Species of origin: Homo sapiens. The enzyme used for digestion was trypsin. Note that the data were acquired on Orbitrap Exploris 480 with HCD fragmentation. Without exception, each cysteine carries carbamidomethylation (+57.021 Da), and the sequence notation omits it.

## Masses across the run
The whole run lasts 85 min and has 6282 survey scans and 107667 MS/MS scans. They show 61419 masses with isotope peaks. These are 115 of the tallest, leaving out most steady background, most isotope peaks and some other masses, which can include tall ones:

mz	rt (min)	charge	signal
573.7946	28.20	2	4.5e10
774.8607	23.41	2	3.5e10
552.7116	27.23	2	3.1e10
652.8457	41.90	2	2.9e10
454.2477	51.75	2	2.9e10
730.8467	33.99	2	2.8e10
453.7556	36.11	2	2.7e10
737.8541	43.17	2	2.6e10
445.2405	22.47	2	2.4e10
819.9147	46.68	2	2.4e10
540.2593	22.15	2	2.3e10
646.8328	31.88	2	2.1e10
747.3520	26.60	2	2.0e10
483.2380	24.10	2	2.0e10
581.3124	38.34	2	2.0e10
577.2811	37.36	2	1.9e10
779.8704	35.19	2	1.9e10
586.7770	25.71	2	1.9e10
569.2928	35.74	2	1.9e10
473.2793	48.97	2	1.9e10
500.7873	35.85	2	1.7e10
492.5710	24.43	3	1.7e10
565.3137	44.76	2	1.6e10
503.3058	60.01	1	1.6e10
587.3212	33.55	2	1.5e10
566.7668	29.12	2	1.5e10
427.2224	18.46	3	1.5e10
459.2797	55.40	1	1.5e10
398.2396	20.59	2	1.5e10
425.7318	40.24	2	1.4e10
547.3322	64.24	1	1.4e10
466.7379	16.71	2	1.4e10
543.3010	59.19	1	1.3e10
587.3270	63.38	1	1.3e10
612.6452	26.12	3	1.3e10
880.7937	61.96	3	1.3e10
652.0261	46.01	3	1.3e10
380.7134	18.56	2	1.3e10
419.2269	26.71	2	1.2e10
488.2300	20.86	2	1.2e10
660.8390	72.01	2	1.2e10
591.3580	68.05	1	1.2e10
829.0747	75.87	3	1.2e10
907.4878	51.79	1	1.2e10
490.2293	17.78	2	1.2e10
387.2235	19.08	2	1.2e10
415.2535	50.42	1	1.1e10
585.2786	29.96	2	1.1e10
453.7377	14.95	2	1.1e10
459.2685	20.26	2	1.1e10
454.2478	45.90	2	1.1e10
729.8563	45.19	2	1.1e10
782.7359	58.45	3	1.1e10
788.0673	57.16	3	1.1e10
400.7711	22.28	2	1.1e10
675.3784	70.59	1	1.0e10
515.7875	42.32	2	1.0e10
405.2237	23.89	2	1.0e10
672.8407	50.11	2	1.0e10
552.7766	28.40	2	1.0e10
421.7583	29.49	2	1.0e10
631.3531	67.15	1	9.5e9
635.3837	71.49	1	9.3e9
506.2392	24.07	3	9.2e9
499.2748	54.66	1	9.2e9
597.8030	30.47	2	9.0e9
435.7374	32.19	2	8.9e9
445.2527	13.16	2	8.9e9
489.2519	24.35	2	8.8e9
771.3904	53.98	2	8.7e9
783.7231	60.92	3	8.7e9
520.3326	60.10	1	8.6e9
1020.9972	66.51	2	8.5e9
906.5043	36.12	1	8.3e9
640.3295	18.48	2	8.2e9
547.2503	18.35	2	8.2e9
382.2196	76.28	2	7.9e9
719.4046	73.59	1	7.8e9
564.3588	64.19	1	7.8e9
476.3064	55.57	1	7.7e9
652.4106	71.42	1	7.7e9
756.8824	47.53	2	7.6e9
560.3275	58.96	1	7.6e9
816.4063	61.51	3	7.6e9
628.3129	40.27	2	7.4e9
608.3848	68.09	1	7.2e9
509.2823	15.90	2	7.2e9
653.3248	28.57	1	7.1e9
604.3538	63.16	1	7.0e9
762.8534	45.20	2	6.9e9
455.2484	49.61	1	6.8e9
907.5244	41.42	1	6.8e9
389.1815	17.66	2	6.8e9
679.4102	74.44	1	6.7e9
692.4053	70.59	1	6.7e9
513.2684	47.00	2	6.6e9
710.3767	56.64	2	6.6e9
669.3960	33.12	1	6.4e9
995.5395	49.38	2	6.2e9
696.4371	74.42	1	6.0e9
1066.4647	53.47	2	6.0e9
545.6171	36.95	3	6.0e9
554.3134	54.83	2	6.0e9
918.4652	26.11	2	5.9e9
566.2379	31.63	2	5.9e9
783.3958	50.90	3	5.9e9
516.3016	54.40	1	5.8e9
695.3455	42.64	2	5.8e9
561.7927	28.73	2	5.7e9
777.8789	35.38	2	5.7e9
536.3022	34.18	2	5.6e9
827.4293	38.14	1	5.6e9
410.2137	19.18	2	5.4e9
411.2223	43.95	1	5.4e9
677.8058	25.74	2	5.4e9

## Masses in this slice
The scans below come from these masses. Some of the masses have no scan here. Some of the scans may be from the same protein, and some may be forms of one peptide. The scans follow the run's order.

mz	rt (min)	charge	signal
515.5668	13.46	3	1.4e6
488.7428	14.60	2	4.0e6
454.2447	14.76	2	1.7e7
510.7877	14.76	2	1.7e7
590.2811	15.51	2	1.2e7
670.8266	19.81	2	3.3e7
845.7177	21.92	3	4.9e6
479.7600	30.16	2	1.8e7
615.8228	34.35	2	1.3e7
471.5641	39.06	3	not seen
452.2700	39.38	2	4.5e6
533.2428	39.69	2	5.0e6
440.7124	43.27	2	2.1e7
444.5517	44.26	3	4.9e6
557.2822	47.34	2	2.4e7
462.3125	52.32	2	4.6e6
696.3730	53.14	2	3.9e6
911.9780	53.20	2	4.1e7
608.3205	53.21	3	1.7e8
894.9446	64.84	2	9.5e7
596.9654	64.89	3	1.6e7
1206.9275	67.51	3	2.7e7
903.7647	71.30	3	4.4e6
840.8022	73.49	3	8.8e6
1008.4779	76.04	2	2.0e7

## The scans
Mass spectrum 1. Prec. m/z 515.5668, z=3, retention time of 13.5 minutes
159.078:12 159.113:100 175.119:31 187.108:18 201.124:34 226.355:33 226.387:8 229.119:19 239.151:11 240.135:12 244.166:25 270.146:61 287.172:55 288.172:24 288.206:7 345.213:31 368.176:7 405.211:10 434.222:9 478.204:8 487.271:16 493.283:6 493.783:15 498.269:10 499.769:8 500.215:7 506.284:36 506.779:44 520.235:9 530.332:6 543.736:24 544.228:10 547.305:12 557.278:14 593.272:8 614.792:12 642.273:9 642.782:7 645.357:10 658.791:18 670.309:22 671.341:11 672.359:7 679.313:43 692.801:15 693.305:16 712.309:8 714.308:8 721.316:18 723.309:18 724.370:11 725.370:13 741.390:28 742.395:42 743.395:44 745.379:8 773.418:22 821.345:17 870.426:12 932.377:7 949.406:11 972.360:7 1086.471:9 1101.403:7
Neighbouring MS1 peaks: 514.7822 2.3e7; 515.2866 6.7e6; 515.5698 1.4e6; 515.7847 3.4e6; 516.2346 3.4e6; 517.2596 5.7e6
Explained peaks: y3 +PTK (345.21), y7 (821.35), y8 +Q (949.41), y9 +H (1086.47), y9^2 (543.74), y10^2 +V (593.27), y11^2 +M (658.79), y12^2 +E (723.31), b2 +VE (229.12), y8-17 (932.38), y12-18^2 (714.31), a2 (201.12)
Proposed sequence: VEMVHQSCNDPTK
Match probability: 0.99

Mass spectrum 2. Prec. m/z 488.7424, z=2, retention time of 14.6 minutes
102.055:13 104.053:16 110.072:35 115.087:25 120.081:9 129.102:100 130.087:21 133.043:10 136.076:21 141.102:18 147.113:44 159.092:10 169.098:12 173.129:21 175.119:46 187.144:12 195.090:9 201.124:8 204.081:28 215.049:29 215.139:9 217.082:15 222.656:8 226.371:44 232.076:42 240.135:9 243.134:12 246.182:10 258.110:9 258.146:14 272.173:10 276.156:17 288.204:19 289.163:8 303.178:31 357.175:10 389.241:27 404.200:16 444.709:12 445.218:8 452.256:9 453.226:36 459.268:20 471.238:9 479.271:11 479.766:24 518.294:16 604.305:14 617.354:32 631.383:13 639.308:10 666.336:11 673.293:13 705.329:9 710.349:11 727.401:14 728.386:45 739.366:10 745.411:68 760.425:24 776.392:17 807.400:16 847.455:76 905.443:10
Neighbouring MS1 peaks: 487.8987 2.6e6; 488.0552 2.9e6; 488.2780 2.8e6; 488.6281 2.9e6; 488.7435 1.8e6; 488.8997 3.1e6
Explained peaks: y1 +K (147.11), y2 +E (276.16), y3 +L (389.24), y5 +EV (617.35), y6 +Q (745.41), y7 +C (905.44), y7^2 (453.23), b2 +AC (232.08), y1-18 (129.10), y1-17 (130.09), y2-18 (258.15), y6-18 (727.40), y6-17 (728.39), y7-17^2 (444.71), a2 (204.08), internal-QEV (357.18), immonium E (102.06), immonium C(cam) (133.04)
Proposed sequence: ACQEVLEK
Match probability: 0.99

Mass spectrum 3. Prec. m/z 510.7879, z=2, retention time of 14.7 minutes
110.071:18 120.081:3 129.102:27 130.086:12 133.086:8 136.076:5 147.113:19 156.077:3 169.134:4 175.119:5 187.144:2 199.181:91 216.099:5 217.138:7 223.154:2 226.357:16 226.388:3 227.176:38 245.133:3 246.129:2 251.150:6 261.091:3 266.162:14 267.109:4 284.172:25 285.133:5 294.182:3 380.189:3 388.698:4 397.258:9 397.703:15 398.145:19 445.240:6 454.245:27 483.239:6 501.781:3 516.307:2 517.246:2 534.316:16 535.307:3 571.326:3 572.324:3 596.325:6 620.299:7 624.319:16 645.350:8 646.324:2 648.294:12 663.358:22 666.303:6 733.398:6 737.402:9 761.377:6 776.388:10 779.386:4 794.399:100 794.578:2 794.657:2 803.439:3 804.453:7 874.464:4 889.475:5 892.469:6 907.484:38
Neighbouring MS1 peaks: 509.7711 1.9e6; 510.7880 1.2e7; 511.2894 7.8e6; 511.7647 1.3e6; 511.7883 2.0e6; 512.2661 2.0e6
Explained peaks: y1 +K (147.11), y2 +H (284.17), y3 +I (397.26), y4 +H (534.32), y5 +E (663.36), y6 +M (794.40), y6^2 (397.70), y7 +L (907.48), y7^2 (454.25), b2 +IL (227.18), b5 +MEH (624.32), b6 +I (737.40), b7 +H (874.46), y1-18 (129.10), y1-17 (130.09), y2-18 (266.16), y4-18 (516.31), y5-18 (645.35), y6-18 (776.39), y6-18^2 (388.70), y7-18 (889.48), y7-18^2 (445.24), a2 (199.18), a5 (596.33), precursor-18^2 (501.78), internal-LM-28 (217.14), internal-HI-28 (223.15), internal-LM (245.13), internal-HI (251.15), internal-ME (261.09), internal-EH (267.11), immonium H (110.07)
Proposed sequence: ILMEHIHK
Match probability: 0.99

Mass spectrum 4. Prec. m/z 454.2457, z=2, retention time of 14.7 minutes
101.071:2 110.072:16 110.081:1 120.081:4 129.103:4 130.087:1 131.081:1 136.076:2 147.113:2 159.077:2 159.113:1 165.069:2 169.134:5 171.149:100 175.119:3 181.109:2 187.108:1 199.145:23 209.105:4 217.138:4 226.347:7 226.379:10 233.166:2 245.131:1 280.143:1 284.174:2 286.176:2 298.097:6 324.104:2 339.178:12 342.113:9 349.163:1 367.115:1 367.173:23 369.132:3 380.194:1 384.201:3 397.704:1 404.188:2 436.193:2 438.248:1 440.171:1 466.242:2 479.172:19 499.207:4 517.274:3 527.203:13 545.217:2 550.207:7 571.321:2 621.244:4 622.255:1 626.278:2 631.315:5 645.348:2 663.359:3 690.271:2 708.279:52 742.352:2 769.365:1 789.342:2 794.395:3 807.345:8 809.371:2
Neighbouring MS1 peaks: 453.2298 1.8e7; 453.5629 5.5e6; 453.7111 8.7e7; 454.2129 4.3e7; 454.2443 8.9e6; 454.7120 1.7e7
Explained peaks: y1 +K (147.11), y2 +H (284.17), y5 +EHI (663.36), y6 +M (794.40), y6^2 (397.70), b2 +LM (245.13), y1-18 (129.10), y1-17 (130.09), y5-18 (645.35), a2 (217.14), immonium H (110.07)
Proposed sequence: LMEHIHK
Match probability: 0.40

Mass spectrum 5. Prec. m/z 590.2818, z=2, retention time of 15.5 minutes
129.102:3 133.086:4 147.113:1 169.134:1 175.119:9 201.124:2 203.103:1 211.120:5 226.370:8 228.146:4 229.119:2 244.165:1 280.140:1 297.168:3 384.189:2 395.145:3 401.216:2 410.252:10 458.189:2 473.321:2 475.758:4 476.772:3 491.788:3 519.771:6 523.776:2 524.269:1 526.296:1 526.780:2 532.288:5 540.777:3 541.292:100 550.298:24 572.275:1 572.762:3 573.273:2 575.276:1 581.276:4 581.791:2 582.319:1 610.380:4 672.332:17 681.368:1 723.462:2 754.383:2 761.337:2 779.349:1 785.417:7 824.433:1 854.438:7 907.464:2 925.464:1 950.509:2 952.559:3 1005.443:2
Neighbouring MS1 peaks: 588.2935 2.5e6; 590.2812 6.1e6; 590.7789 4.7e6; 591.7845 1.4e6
Explained peaks: y1 +R (175.12), y3 +PE (401.22), y5 +SS (575.28), y6 +P (672.33), y7 +L (785.42), b2 +AR (228.15), b3 +S[Phospho] (395.15), b7 (779.35), b9 +PE (1005.44), y3-17 (384.19), y8-98 (854.44), b2-17 (211.12), b3-98 (297.17), b4-98 (410.25), b7-98 (681.37), b7-18 (761.34), b9-98 (907.46), precursor-98^2 (541.29), precursor-18^2 (581.28)
Proposed sequence: ARS[Phospho]LPSSPER
Match probability: 0.99

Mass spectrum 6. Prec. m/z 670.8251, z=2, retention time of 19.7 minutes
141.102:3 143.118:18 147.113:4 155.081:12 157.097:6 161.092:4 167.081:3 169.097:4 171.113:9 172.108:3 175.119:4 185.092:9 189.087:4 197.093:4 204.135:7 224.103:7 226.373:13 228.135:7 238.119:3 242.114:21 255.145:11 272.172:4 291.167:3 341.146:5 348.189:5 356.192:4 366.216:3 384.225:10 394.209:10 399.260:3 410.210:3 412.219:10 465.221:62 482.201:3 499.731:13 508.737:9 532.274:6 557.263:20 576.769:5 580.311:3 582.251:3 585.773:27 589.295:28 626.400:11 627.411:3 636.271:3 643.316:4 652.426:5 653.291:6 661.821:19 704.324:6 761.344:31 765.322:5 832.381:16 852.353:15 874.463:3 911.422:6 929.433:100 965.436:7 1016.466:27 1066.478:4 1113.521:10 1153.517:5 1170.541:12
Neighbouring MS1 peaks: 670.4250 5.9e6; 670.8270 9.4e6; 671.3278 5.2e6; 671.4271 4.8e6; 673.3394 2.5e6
Explained peaks: y1 +K (147.11), y2 +G (204.14), y3 +S (291.17), y4 +G (348.19), y6 +PS (532.27), y7 +G (589.30), y8 +D (704.32), y9 +G (761.34), y10 +A (832.38), y11 +P (929.43), y11^2 (465.22), y12 +S (1016.47), y12^2 (508.74), y13 +P (1113.52), y13^2 (557.26), y14 +G (1170.54), y14^2 (585.77), b2 +GL (171.11), b3 +G (228.14), b5 +PS (412.22), b7 +PA (580.31), y11-18 (911.42), y12-18^2 (499.73), y14-17 (1153.52), y14-18^2 (576.77), b5-18 (394.21), a2 (143.12), a5 (384.23), precursor-18^2 (661.82), internal-PA-28 (141.10), internal-GP (155.08), internal-PS-28 (157.10), internal-PS-18 (167.08), internal-PA (169.10), internal-PS (185.09), internal-GPS-18 (224.10), internal-GPS (242.11), internal-PAGD (341.15)
Proposed sequence: GLGPSPAGDGPSGSGK
Match probability: 0.99

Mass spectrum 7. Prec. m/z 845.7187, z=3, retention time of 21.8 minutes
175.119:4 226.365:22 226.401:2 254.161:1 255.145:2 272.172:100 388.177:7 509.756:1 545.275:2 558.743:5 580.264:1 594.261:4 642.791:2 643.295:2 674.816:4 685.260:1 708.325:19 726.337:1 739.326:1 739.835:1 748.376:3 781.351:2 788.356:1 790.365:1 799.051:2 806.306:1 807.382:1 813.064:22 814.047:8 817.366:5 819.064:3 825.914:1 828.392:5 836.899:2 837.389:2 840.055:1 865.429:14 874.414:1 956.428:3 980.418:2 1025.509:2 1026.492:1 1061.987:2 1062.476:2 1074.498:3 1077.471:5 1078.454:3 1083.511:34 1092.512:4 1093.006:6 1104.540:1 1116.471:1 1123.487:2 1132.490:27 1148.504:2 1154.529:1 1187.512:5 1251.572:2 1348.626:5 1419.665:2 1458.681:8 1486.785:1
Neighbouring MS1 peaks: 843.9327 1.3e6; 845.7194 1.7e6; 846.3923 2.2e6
Explained peaks: y1 +R (175.12), y2 +P (272.17), y9 (956.43), y11 +PT (1154.53), y12 +P (1251.57), y13 +P (1348.63), y13^2 (674.82), y14 +A (1419.67), y17^2 +PGR (865.43), y21^2 (1074.50), b3 +ACR (388.18), b7 (806.31), b10 +PGR (1116.47), b10^2 (558.74), b11 +A (1187.51), b11^2 (594.26), b12^2 +P (642.79), b14^2 +PP (739.84), b15^2 +T (790.37), b17^2 +PA (874.41), b22^2 (1132.49), y2-18 (254.16), y2-17 (255.15), y21-98^2 (1025.51), b7-98 (708.33), b10-98^2 (509.76), b11-98^2 (545.28), b15-18^2 (781.35), b22-98^2 (1083.51), b22-18^2 (1123.49), precursor-98^3 (813.06), precursor-17^3 (840.06), b12^2 isotope (643.30)
Proposed sequence: ACRPPGS[Phospho]PGRAPPPTPAPSGCDPR
Match probability: 0.90

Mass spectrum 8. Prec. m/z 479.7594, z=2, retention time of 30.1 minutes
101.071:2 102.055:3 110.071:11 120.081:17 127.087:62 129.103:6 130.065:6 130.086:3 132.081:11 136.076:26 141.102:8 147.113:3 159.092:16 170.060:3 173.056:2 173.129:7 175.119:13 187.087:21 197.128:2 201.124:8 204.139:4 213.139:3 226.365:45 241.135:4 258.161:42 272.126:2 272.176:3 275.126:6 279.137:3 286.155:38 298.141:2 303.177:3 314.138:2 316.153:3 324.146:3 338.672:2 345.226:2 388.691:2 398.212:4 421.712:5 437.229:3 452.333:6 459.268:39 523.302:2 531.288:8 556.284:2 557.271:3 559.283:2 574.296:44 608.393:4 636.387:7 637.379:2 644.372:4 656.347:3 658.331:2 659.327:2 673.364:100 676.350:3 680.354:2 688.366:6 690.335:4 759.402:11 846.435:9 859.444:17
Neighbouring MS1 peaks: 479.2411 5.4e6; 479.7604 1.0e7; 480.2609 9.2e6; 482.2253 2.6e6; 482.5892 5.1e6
Explained peaks: y1 +R (175.12), y2 +Q (303.18), y4 +GV (459.27), y5 +D (574.30), y6 +V (673.36), y7 +W (859.44), b2 +VW (286.16), b5 +VDG (557.27), b6 +V (656.35), y5-18 (556.28), y5-17^2 (279.14), y7-17^2 (421.71), a2 (258.16), internal-DG (173.06), internal-VDG (272.13), immonium Q (101.07), immonium W (159.09)
Proposed sequence: VWVDGVQR
Match probability: 0.99

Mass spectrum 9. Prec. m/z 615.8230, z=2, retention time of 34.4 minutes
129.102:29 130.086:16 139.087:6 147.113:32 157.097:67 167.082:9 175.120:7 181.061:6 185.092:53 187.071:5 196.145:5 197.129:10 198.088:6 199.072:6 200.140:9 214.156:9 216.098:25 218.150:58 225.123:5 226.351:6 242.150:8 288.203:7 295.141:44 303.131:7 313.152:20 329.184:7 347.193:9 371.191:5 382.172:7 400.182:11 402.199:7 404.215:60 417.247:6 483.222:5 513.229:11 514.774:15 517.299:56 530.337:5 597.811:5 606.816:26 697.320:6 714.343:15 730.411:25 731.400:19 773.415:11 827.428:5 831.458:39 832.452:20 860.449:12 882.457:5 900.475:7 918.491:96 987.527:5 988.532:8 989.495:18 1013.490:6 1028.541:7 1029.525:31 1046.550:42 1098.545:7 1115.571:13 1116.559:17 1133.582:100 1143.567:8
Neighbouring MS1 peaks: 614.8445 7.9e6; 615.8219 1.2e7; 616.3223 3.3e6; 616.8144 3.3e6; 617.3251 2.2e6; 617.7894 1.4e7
Explained peaks: y1 +R (175.12), y2 +I (288.20), y3 +E (417.25), y4 +I (530.34), y6 +NE (773.42), y7 +S (860.45), y8 +E (989.50), b2 +QL (242.15), b3 +E (371.19), b2-17 (225.12), a2 (214.16), precursor-18^2 (606.82)
Proposed sequence: QLESNEIEIR
Match probability: 0.90

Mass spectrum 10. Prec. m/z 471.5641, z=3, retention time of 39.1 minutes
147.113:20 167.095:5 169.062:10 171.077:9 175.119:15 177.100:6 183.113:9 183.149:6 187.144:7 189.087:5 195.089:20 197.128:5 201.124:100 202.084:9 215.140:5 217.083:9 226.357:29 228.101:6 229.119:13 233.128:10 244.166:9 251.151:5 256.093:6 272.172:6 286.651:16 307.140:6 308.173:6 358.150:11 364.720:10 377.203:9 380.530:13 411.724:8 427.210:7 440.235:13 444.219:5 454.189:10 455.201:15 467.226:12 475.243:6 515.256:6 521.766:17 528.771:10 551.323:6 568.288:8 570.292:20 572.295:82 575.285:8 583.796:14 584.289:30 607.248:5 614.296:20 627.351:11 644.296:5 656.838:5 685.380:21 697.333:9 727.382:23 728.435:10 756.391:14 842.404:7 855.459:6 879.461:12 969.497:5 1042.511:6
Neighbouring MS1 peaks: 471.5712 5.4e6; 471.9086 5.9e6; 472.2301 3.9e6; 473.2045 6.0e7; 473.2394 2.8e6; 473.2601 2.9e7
Explained peaks: y1 +R (175.12), y3 +NW (475.24), y4 +P (572.30), y4^2 (286.65), y5 +L (685.38), y6^2 +H (411.72), y7 +G (879.46), y7^2 (440.24), y8^2 +Y (521.77), y9^2 +P (570.29), y9^3 (380.53), b2-18 (169.06), b3-18 (256.09), internal-GHL (308.17), internal-YGH (358.15), internal-PYGH (455.20), internal-PYGHL (568.29)
Proposed sequence: EGSPYGHLPNWR
Match probability: 0.99

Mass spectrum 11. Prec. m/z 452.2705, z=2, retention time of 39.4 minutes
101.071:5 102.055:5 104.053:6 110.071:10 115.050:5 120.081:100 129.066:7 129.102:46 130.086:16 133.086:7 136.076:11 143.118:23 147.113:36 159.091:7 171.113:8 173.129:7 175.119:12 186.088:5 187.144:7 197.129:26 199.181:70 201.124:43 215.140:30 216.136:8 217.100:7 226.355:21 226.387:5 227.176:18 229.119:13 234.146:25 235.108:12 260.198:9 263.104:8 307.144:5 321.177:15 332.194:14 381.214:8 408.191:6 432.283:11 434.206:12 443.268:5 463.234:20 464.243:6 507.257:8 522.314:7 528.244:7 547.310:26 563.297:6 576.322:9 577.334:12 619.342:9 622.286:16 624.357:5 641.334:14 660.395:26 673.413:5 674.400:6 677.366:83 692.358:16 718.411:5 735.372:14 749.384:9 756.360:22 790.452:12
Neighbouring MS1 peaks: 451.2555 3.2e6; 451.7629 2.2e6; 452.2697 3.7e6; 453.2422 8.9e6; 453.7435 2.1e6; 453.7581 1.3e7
Explained peaks: y1 +K (147.11), y3 +GQ (332.19), y4 +M (463.23), y5 +L (576.32), y6 +T (677.37), y7 +I (790.45), b2 +LI (227.18), y1-18 (129.10), y1-17 (130.09), a2 (199.18), precursor-18^2 (443.27), immonium Q (101.07), immonium M (104.05)
Proposed sequence: LITLMGQK
Match probability: 0.99

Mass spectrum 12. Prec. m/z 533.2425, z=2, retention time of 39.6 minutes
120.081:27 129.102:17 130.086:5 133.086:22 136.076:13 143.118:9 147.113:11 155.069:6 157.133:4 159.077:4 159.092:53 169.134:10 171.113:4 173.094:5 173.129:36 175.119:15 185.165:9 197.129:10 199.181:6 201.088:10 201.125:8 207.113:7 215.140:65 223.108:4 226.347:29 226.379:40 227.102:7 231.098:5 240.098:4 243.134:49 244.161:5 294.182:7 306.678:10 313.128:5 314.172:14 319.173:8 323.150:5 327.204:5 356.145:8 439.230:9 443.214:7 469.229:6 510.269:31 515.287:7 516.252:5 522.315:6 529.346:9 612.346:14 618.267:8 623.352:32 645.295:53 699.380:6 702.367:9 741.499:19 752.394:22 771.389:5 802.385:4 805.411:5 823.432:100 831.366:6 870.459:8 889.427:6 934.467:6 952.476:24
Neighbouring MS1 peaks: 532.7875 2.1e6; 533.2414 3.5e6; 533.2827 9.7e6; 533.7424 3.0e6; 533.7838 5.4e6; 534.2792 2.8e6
Explained peaks: y1 +R (175.12), y3 +GS (319.17), y6 +PND (645.30), y6^2 (323.15), y7 +W (831.37), a2 (207.11), immonium F (120.08), immonium W (159.09)
Proposed sequence: FSWPNDGSR
Match probability: 0.60

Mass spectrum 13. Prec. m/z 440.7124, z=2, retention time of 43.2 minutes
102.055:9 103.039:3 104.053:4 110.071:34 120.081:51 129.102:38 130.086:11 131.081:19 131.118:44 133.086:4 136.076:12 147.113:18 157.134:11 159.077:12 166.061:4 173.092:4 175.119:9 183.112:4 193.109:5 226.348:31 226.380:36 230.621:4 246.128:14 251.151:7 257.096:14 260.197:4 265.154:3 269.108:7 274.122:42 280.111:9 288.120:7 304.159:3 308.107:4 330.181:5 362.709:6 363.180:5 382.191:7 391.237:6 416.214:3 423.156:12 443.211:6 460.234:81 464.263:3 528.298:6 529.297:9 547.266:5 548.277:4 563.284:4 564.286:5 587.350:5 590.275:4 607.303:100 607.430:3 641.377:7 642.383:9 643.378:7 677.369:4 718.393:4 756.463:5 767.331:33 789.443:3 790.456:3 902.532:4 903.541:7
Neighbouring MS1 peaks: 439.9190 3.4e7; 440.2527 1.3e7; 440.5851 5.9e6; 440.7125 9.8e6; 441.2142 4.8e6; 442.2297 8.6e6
Explained peaks: y1 +R (175.12), y3 +MG (363.18), y4 +P (460.23), y4^2 (230.62), y5 +F (607.30), y5^2 (304.16), y6 +C (767.33), b2 +LC (274.12), y4-17 (443.21), y5-17 (590.28), a2 (246.13), internal-CF-28 (280.11), internal-CF (308.11), immonium M (104.05), immonium F (120.08)
Proposed sequence: LCFPMGR
Match probability: 0.99

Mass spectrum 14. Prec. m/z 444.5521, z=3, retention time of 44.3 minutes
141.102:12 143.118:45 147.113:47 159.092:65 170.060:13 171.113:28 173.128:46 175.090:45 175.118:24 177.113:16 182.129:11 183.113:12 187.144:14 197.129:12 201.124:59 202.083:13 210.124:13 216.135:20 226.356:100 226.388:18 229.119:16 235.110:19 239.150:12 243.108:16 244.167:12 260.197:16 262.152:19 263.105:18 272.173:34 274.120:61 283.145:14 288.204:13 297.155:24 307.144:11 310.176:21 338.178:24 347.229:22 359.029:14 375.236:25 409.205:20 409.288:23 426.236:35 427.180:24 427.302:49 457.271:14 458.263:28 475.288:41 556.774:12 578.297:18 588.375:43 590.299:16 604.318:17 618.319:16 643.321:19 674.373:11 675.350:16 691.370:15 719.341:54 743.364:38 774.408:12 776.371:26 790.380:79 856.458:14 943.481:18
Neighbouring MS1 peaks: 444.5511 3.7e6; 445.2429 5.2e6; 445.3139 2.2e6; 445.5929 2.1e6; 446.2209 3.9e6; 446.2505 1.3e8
Explained peaks: y1 +K (147.11), y3 +LS (347.23), y7 (743.36), y8 +L (856.46), y9 +S (943.48), y2-18 (216.14), y10-17^2 (556.77), a2 (175.09), immonium W (159.09)
Proposed sequence: AMWSLN[Deamidated]GHSLSK
Match probability: 0.60

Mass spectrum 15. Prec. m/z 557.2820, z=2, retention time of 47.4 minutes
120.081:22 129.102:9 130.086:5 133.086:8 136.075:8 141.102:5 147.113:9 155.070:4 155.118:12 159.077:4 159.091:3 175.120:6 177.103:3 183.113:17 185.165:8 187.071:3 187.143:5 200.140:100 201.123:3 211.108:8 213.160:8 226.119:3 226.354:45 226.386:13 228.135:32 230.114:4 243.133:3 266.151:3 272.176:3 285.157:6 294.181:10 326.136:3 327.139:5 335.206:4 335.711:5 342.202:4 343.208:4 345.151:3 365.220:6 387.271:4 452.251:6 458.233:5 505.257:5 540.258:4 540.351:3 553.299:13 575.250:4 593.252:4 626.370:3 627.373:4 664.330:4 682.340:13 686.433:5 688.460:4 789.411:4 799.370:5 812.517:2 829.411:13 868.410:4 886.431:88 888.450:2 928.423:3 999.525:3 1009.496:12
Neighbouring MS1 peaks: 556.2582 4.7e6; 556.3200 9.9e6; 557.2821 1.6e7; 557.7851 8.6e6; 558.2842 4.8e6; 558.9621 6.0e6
Explained peaks: y1 +K (147.11), y2 +F (294.18), y3 +A (365.22), y4 +S (452.25), y5 +T (553.30), y6 +E (682.34), y7 +F (829.41), y8 +G (886.43), y9 +L (999.53), b2 +NL (228.14), b3 +G (285.16), y1-18 (129.10), y1-17 (130.09), y6-18 (664.33), b2-17 (211.11), a2 (200.14), internal-SA (159.08), immonium F (120.08)
Proposed sequence: NLGFETSAFK
Match probability: 0.99

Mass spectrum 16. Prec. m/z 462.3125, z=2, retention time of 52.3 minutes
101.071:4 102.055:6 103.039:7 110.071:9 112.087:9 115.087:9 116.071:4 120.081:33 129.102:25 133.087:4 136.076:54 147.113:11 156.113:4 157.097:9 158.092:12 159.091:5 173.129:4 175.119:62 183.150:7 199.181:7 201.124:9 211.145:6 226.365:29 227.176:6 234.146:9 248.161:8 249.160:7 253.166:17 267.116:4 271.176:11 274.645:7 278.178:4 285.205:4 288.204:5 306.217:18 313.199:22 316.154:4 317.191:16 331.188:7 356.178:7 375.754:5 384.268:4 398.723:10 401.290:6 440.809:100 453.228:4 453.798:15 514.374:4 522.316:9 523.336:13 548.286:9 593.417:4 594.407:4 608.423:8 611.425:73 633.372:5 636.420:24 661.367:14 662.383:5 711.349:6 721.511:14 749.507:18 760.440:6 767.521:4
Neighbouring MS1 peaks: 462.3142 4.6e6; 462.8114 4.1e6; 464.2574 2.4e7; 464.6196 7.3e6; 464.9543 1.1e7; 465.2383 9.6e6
Explained peaks: y1 +R (175.12), y2 +L (288.20), y3 +I (401.29), y4 +I (514.37), y5 +P (611.43), y5^2 (306.22), y6 +R (767.52), y6^2 (384.27), b1 +[Carbamyl]-L (157.10), b2 +R (313.20), b4 +PI (523.34), b5 +I (636.42), b6 +L (749.51), y1-17 (158.09), y2-17 (271.18), y6-17^2 (375.75), b4-18^2 (253.17), a1 (129.10), a2 (285.21), a5 (608.42), a6 (721.51), precursor-17^2 (453.80), internal-PI-28 (183.15), internal-II-28 (199.18), internal-PI (211.15), internal-II (227.18), immonium R-17 (112.09)
Proposed sequence: [Carbamyl]-LRPIILR
Match probability: 0.85

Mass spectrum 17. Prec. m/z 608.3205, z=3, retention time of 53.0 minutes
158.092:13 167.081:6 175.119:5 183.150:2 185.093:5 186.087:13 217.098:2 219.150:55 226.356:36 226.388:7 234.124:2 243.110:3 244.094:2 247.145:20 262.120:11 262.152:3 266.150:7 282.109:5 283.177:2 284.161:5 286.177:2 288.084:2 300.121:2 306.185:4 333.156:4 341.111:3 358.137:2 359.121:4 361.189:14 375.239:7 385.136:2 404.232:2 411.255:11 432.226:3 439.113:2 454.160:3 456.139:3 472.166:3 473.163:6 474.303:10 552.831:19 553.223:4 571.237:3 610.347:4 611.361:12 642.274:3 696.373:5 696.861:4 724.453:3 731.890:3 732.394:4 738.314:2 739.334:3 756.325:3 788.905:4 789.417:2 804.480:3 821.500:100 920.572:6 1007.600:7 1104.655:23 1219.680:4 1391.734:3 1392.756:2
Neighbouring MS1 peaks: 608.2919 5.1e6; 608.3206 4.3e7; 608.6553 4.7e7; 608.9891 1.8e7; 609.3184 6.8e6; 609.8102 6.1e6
Explained peaks: y1 +R (175.12), y2 +S (262.15), y3 +L (375.24), y4 +V (474.30), y5 +H (611.36), y5^2 (306.19), y6 +L (724.45), y7 +P (821.50), y7^2 (411.26), y8 +V (920.57), y9 +S (1007.60), y10 +P (1104.66), y10^2 (552.83), y11 +D (1219.68), y11^2 (610.35), y13 +GD (1391.73), y13^2 (696.37), y14^2 +A (731.89), y15^2 +N (788.91), b2 +VF (247.15), b3 +N (361.19), b4 +A (432.23), y1-17 (158.09), y7-17 (804.48), a2 (219.15), a4 (404.23), internal-PS-18 (167.08), internal-PS (185.09), internal-NA (186.09), internal-FN-28 (234.12), internal-NAG (243.11), internal-AGD (244.09), internal-FN (262.12), internal-PSV-18 (266.15), internal-DPS-18 (282.11), internal-PSV (284.16), internal-GDD (288.08), internal-DPS (300.12), internal-FNA (333.16), internal-NAGD (358.14), internal-AGDD (359.12), internal-GDDP (385.14), y14^2 isotope (732.39)
Proposed sequence: VFNAGDDPSVPLHVLSR
Match probability: 0.99

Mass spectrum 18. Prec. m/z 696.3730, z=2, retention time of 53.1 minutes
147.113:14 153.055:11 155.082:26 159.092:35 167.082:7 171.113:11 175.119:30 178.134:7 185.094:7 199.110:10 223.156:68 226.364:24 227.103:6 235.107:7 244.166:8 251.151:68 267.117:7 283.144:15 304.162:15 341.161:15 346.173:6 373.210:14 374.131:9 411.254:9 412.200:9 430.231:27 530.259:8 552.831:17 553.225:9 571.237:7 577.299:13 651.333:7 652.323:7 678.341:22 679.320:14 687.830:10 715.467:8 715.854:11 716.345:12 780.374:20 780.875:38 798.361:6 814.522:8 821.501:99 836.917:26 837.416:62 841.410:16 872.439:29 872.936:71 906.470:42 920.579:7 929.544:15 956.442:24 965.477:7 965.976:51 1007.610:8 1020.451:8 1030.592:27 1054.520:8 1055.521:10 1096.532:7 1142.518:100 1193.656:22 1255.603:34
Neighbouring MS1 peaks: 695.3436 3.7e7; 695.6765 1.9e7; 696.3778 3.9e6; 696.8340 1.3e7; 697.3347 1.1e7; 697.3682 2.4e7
Against scan 17, this peptide measures about 431.21 Da lighter. Recurring here: scan 17's y1, y7, y7^2, y9 and y10^2.
Explained peaks: y1 +R (175.12), y7 (821.50), y7^2 (411.25), y9 +SV (1007.61), y10^2 +P (552.83), b6 (571.24), b6-18 (553.23)
Proposed sequence: GDDPSVPLHVLSR
Match probability: 0.65

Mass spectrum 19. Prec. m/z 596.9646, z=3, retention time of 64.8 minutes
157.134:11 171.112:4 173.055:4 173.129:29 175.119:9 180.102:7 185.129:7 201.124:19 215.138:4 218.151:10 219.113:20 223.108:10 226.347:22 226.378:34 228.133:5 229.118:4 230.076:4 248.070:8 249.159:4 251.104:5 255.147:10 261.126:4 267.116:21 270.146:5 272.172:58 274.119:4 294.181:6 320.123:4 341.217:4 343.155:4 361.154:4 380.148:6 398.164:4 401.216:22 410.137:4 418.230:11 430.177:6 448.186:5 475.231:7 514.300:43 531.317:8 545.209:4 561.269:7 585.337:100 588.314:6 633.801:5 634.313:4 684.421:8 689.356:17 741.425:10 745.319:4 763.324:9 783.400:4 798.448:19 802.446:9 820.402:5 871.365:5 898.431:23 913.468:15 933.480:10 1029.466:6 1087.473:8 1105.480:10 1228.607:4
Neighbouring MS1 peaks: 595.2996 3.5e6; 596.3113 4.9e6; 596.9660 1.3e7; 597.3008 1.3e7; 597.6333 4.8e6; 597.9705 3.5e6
Explained peaks: y1 +R (175.12), y2 +P (272.17), y3 +E (401.22), y4 +L (514.30), y5 +A (585.34), y7 +GV (741.43), y8 +G (798.45), y9 +D (913.47), y12 +SDL (1228.61), b2 +SL (201.12), b4 +SC (448.19), b5 +L (561.27), b7 +SD (763.32), b11 (1105.48), y2-17 (255.15), b3-18 (270.15), b4-18 (430.18), b7-18 (745.32), b11-18 (1087.47), a2 (173.13), internal-AL-28 (157.13), internal-VA (171.11), internal-DG (173.06), internal-AL (185.13), internal-GVA (228.13), internal-DL (229.12), internal-DGG (230.08), internal-SC (248.07), internal-GVAL (341.22), internal-LSC (361.15)
Proposed sequence: SLSCLSDLDGGVALEPR
Match probability: 0.99

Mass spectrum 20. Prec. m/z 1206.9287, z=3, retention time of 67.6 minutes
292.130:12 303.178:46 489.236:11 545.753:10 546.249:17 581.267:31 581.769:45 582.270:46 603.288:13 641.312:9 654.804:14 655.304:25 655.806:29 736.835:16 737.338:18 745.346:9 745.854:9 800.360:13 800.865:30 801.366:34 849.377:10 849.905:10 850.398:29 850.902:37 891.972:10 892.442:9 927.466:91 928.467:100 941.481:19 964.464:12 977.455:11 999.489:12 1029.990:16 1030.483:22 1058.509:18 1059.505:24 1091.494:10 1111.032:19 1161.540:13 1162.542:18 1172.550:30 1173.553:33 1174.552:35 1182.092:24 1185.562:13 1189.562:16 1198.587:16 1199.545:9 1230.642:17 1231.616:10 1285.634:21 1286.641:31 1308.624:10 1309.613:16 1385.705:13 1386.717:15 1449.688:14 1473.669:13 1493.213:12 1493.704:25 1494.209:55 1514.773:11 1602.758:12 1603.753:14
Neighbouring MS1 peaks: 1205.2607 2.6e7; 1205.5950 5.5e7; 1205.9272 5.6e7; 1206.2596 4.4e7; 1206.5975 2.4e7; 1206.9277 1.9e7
Explained peaks: y21^2 (1231.62), b9 (927.47), b18^2 (964.46), b9 isotope (928.47)
Proposed sequence: TAGELNLLDS[Formyl]DLDVDTKVRHTWSPGALQYYGR
Match probability: 0.15
Alternative assignments: T[Formyl]AGELNLLDSDLDVDTKVRHTWSPGALQYYGR - 0.10

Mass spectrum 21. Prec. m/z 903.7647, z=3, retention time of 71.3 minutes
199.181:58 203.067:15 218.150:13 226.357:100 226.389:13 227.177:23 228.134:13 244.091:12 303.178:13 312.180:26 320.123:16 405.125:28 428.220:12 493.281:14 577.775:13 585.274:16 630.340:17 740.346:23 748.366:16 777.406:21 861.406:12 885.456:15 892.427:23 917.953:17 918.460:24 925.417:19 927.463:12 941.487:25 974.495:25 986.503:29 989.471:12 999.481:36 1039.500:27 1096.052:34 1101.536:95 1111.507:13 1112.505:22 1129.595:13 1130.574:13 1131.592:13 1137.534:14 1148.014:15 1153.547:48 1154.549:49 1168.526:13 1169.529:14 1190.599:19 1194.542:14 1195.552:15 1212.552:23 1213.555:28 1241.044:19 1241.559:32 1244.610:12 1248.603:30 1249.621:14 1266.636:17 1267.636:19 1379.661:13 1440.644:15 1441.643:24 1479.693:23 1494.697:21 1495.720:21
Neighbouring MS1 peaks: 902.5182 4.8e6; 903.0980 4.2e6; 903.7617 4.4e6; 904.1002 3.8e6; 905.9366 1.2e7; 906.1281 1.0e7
Explained peaks: y2 +AK (218.15), y4 +QF (493.28), y5 +H (630.34), y6 +F (777.41), y7 +D (892.43), y8 +F (1039.50), y9 +N[Deamidated] (1154.55), y9^2 (577.78), y10 +I (1267.64), y12 +PM (1495.72), y12^2 (748.37), y19^2 (1112.51), y20^2 +A (1148.01), y21^2 +W (1241.04), b2 +LL (227.18), b10 (1111.51), b11 +T (1212.55), b13 +PM (1440.64), y10-18 (1249.62), b11-18 (1194.54), a2 (199.18), b11-18 isotope (1195.55), b11 isotope (1213.56), b13 isotope (1441.64)
Proposed sequence: LLWASCHAGDTPMIN[Deamidated]FDFHQFAK selected as M+2
Match probability: 0.85
Alternative assignments: LLWASCHAGDTPMINFDFHQFAK selected as M+3 - 0.05

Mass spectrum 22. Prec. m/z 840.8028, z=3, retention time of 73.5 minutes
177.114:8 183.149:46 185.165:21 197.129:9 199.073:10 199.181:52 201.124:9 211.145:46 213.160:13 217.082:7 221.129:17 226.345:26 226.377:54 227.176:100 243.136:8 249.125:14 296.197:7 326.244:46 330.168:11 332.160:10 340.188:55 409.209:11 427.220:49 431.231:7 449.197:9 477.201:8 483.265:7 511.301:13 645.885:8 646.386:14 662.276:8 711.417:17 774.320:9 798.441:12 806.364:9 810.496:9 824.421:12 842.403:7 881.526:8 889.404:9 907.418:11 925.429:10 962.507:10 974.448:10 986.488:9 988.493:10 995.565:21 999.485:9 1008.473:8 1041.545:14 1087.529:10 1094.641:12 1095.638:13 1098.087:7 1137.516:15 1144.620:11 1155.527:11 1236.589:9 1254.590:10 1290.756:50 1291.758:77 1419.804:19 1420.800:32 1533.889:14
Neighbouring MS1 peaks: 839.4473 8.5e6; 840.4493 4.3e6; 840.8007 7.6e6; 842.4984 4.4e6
Explained peaks: y4 (511.30), y6 +SI (711.42), y7 +V (810.50), y8 +A (881.53), y10 +VN[Deamidated] (1095.64), y12 +PV (1291.76), y12^2 (646.39), y13 +E (1420.80), y14 +I (1533.89), y18^2 (962.51), y20^2 +SA (1041.55), y21^2 +I (1098.09), b2 +IL (227.18), b3 +V (326.24), a2 (199.18)
Proposed sequence: ILVISADSGMIEPVVN[Deamidated]AVSIHQVK
Match probability: 0.25

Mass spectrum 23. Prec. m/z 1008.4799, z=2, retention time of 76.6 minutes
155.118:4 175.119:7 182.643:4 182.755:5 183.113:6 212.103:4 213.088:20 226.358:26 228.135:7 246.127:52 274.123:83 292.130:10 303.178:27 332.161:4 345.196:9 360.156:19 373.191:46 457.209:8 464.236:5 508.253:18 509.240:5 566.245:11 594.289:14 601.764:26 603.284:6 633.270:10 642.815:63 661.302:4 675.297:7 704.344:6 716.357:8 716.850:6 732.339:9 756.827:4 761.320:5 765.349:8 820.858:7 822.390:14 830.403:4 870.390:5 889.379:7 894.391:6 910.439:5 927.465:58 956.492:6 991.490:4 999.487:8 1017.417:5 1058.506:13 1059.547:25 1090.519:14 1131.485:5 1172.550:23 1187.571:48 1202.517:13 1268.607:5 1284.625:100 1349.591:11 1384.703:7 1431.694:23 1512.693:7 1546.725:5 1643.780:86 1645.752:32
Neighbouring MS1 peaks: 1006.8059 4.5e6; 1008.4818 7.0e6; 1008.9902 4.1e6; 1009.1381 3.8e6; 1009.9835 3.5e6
Explained peaks: y1 +R (175.12), y4 +FGE (508.25), y7 +AAD (765.35), y8 +E (894.39), y10 +PV (1090.52), y11 +P (1187.57), y11^2 (594.29), y12 +P (1284.63), y12^2 (642.82), y13 +F (1431.69), y13^2 (716.36), y14 +D (1546.73), y15 +P (1643.78), y15^2 (822.39), b2 +CL (274.12), b3 +V (373.19), b6 +PDF (732.34), a2 (246.13), a3 (345.20), a6 (704.34), internal-PD (213.09), internal-PDF (360.16), internal-PDFP (457.21)
Proposed sequence: CLVPDFPPPVEAADFGER
Match probability: 0.99

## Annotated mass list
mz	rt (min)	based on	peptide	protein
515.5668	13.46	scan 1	VEMVHQSCNDPTK	TRIM37
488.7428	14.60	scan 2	ACQEVLEK	PI4KB
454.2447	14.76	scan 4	LMEHIHK (only a guess)	RPL19, if the peptide is right
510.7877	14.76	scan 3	ILMEHIHK	RPL19
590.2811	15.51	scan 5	ARS[Phospho]LPSSPER	PPP1R3D
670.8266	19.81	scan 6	GLGPSPAGDGPSGSGK	BAD
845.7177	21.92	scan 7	ACRPPGS[Phospho]PGRAPPPTPAPSGCDPR	PPP1R3D
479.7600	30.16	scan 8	VWVDGVQR	RASSF8
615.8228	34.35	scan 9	QLESNEIEIR	RASSF8
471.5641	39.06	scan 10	EGSPYGHLPNWR	PI4KB
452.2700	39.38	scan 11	LITLMGQK	TRIM37
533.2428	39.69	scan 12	FSWPNDGSR (uncertain)	SYNJ2, if the peptide is right
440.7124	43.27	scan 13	LCFPMGR	SYNJ2
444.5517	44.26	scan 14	AMWSLN[Deamidated]GHSLSK (uncertain)	SYNJ2, if the peptide is right
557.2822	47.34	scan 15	NLGFETSAFK	PI4KB
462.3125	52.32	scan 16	[Carbamyl]-LRPIILR	PPP1R3D
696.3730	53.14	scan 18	GDDPSVPLHVLSR (uncertain)	PPP1R3D, if the peptide is right
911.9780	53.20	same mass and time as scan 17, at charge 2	VFNAGDDPSVPLHVLSR	PPP1R3D
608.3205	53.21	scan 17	VFNAGDDPSVPLHVLSR	PPP1R3D
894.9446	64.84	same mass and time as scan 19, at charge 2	SLSCLSDLDGGVALEPR	PPP1R3D
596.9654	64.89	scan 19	SLSCLSDLDGGVALEPR	PPP1R3D
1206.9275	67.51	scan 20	TAGELNLLDS[Formyl]DLDVDTKVRHTWSPGALQYYGR (only a guess)	SYNJ2, if the peptide is right
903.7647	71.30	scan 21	LLWASCHAGDTPMIN[Deamidated]FDFHQFAK selected as M+2	SYNJ2
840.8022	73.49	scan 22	ILVISADSGMIEPVVN[Deamidated]AVSIHQVK (only a guess)	PI4KB, if the peptide is right
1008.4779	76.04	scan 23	CLVPDFPPPVEAADFGER	PPP1R3D

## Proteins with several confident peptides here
- Scans 1 and 11: 2 peptides of E3 ubiquitin-protein ligase TRIM37 (TRIM37, O94972). These scans cover residues 201-208 and 345-357 of its 964 residues.
- Scans 2, 10 and 15: 3 peptides of Phosphatidylinositol 4-kinase beta (PI4KB, Q9UBF8). These scans cover residues 51-58, 546-557 and 700-709 of its 816 residues. Scan 22 may belong here too.
- Scans 5, 7, 16, 17, 19 and 23: 6 peptides of Protein phosphatase 1 regulatory subunit 3D (PPP1R3D, O95685). These scans cover residues 23-70, 72-81, 118-134 and 154-171 of its 299 residues. Scan 18 may belong here too.
- Scans 8 and 9: 2 peptides of Ras association domain-containing protein 8 (RASSF8, Q8NHQ8). These scans cover residues 5-12 and 183-192 of its 419 residues.
- Scans 13 and 21: 2 peptides of Synaptojanin-2 (SYNJ2, O15056). These scans cover residues 320-342 and 707-713 of its 1496 residues. Scans 12, 14 and 20 may belong here too.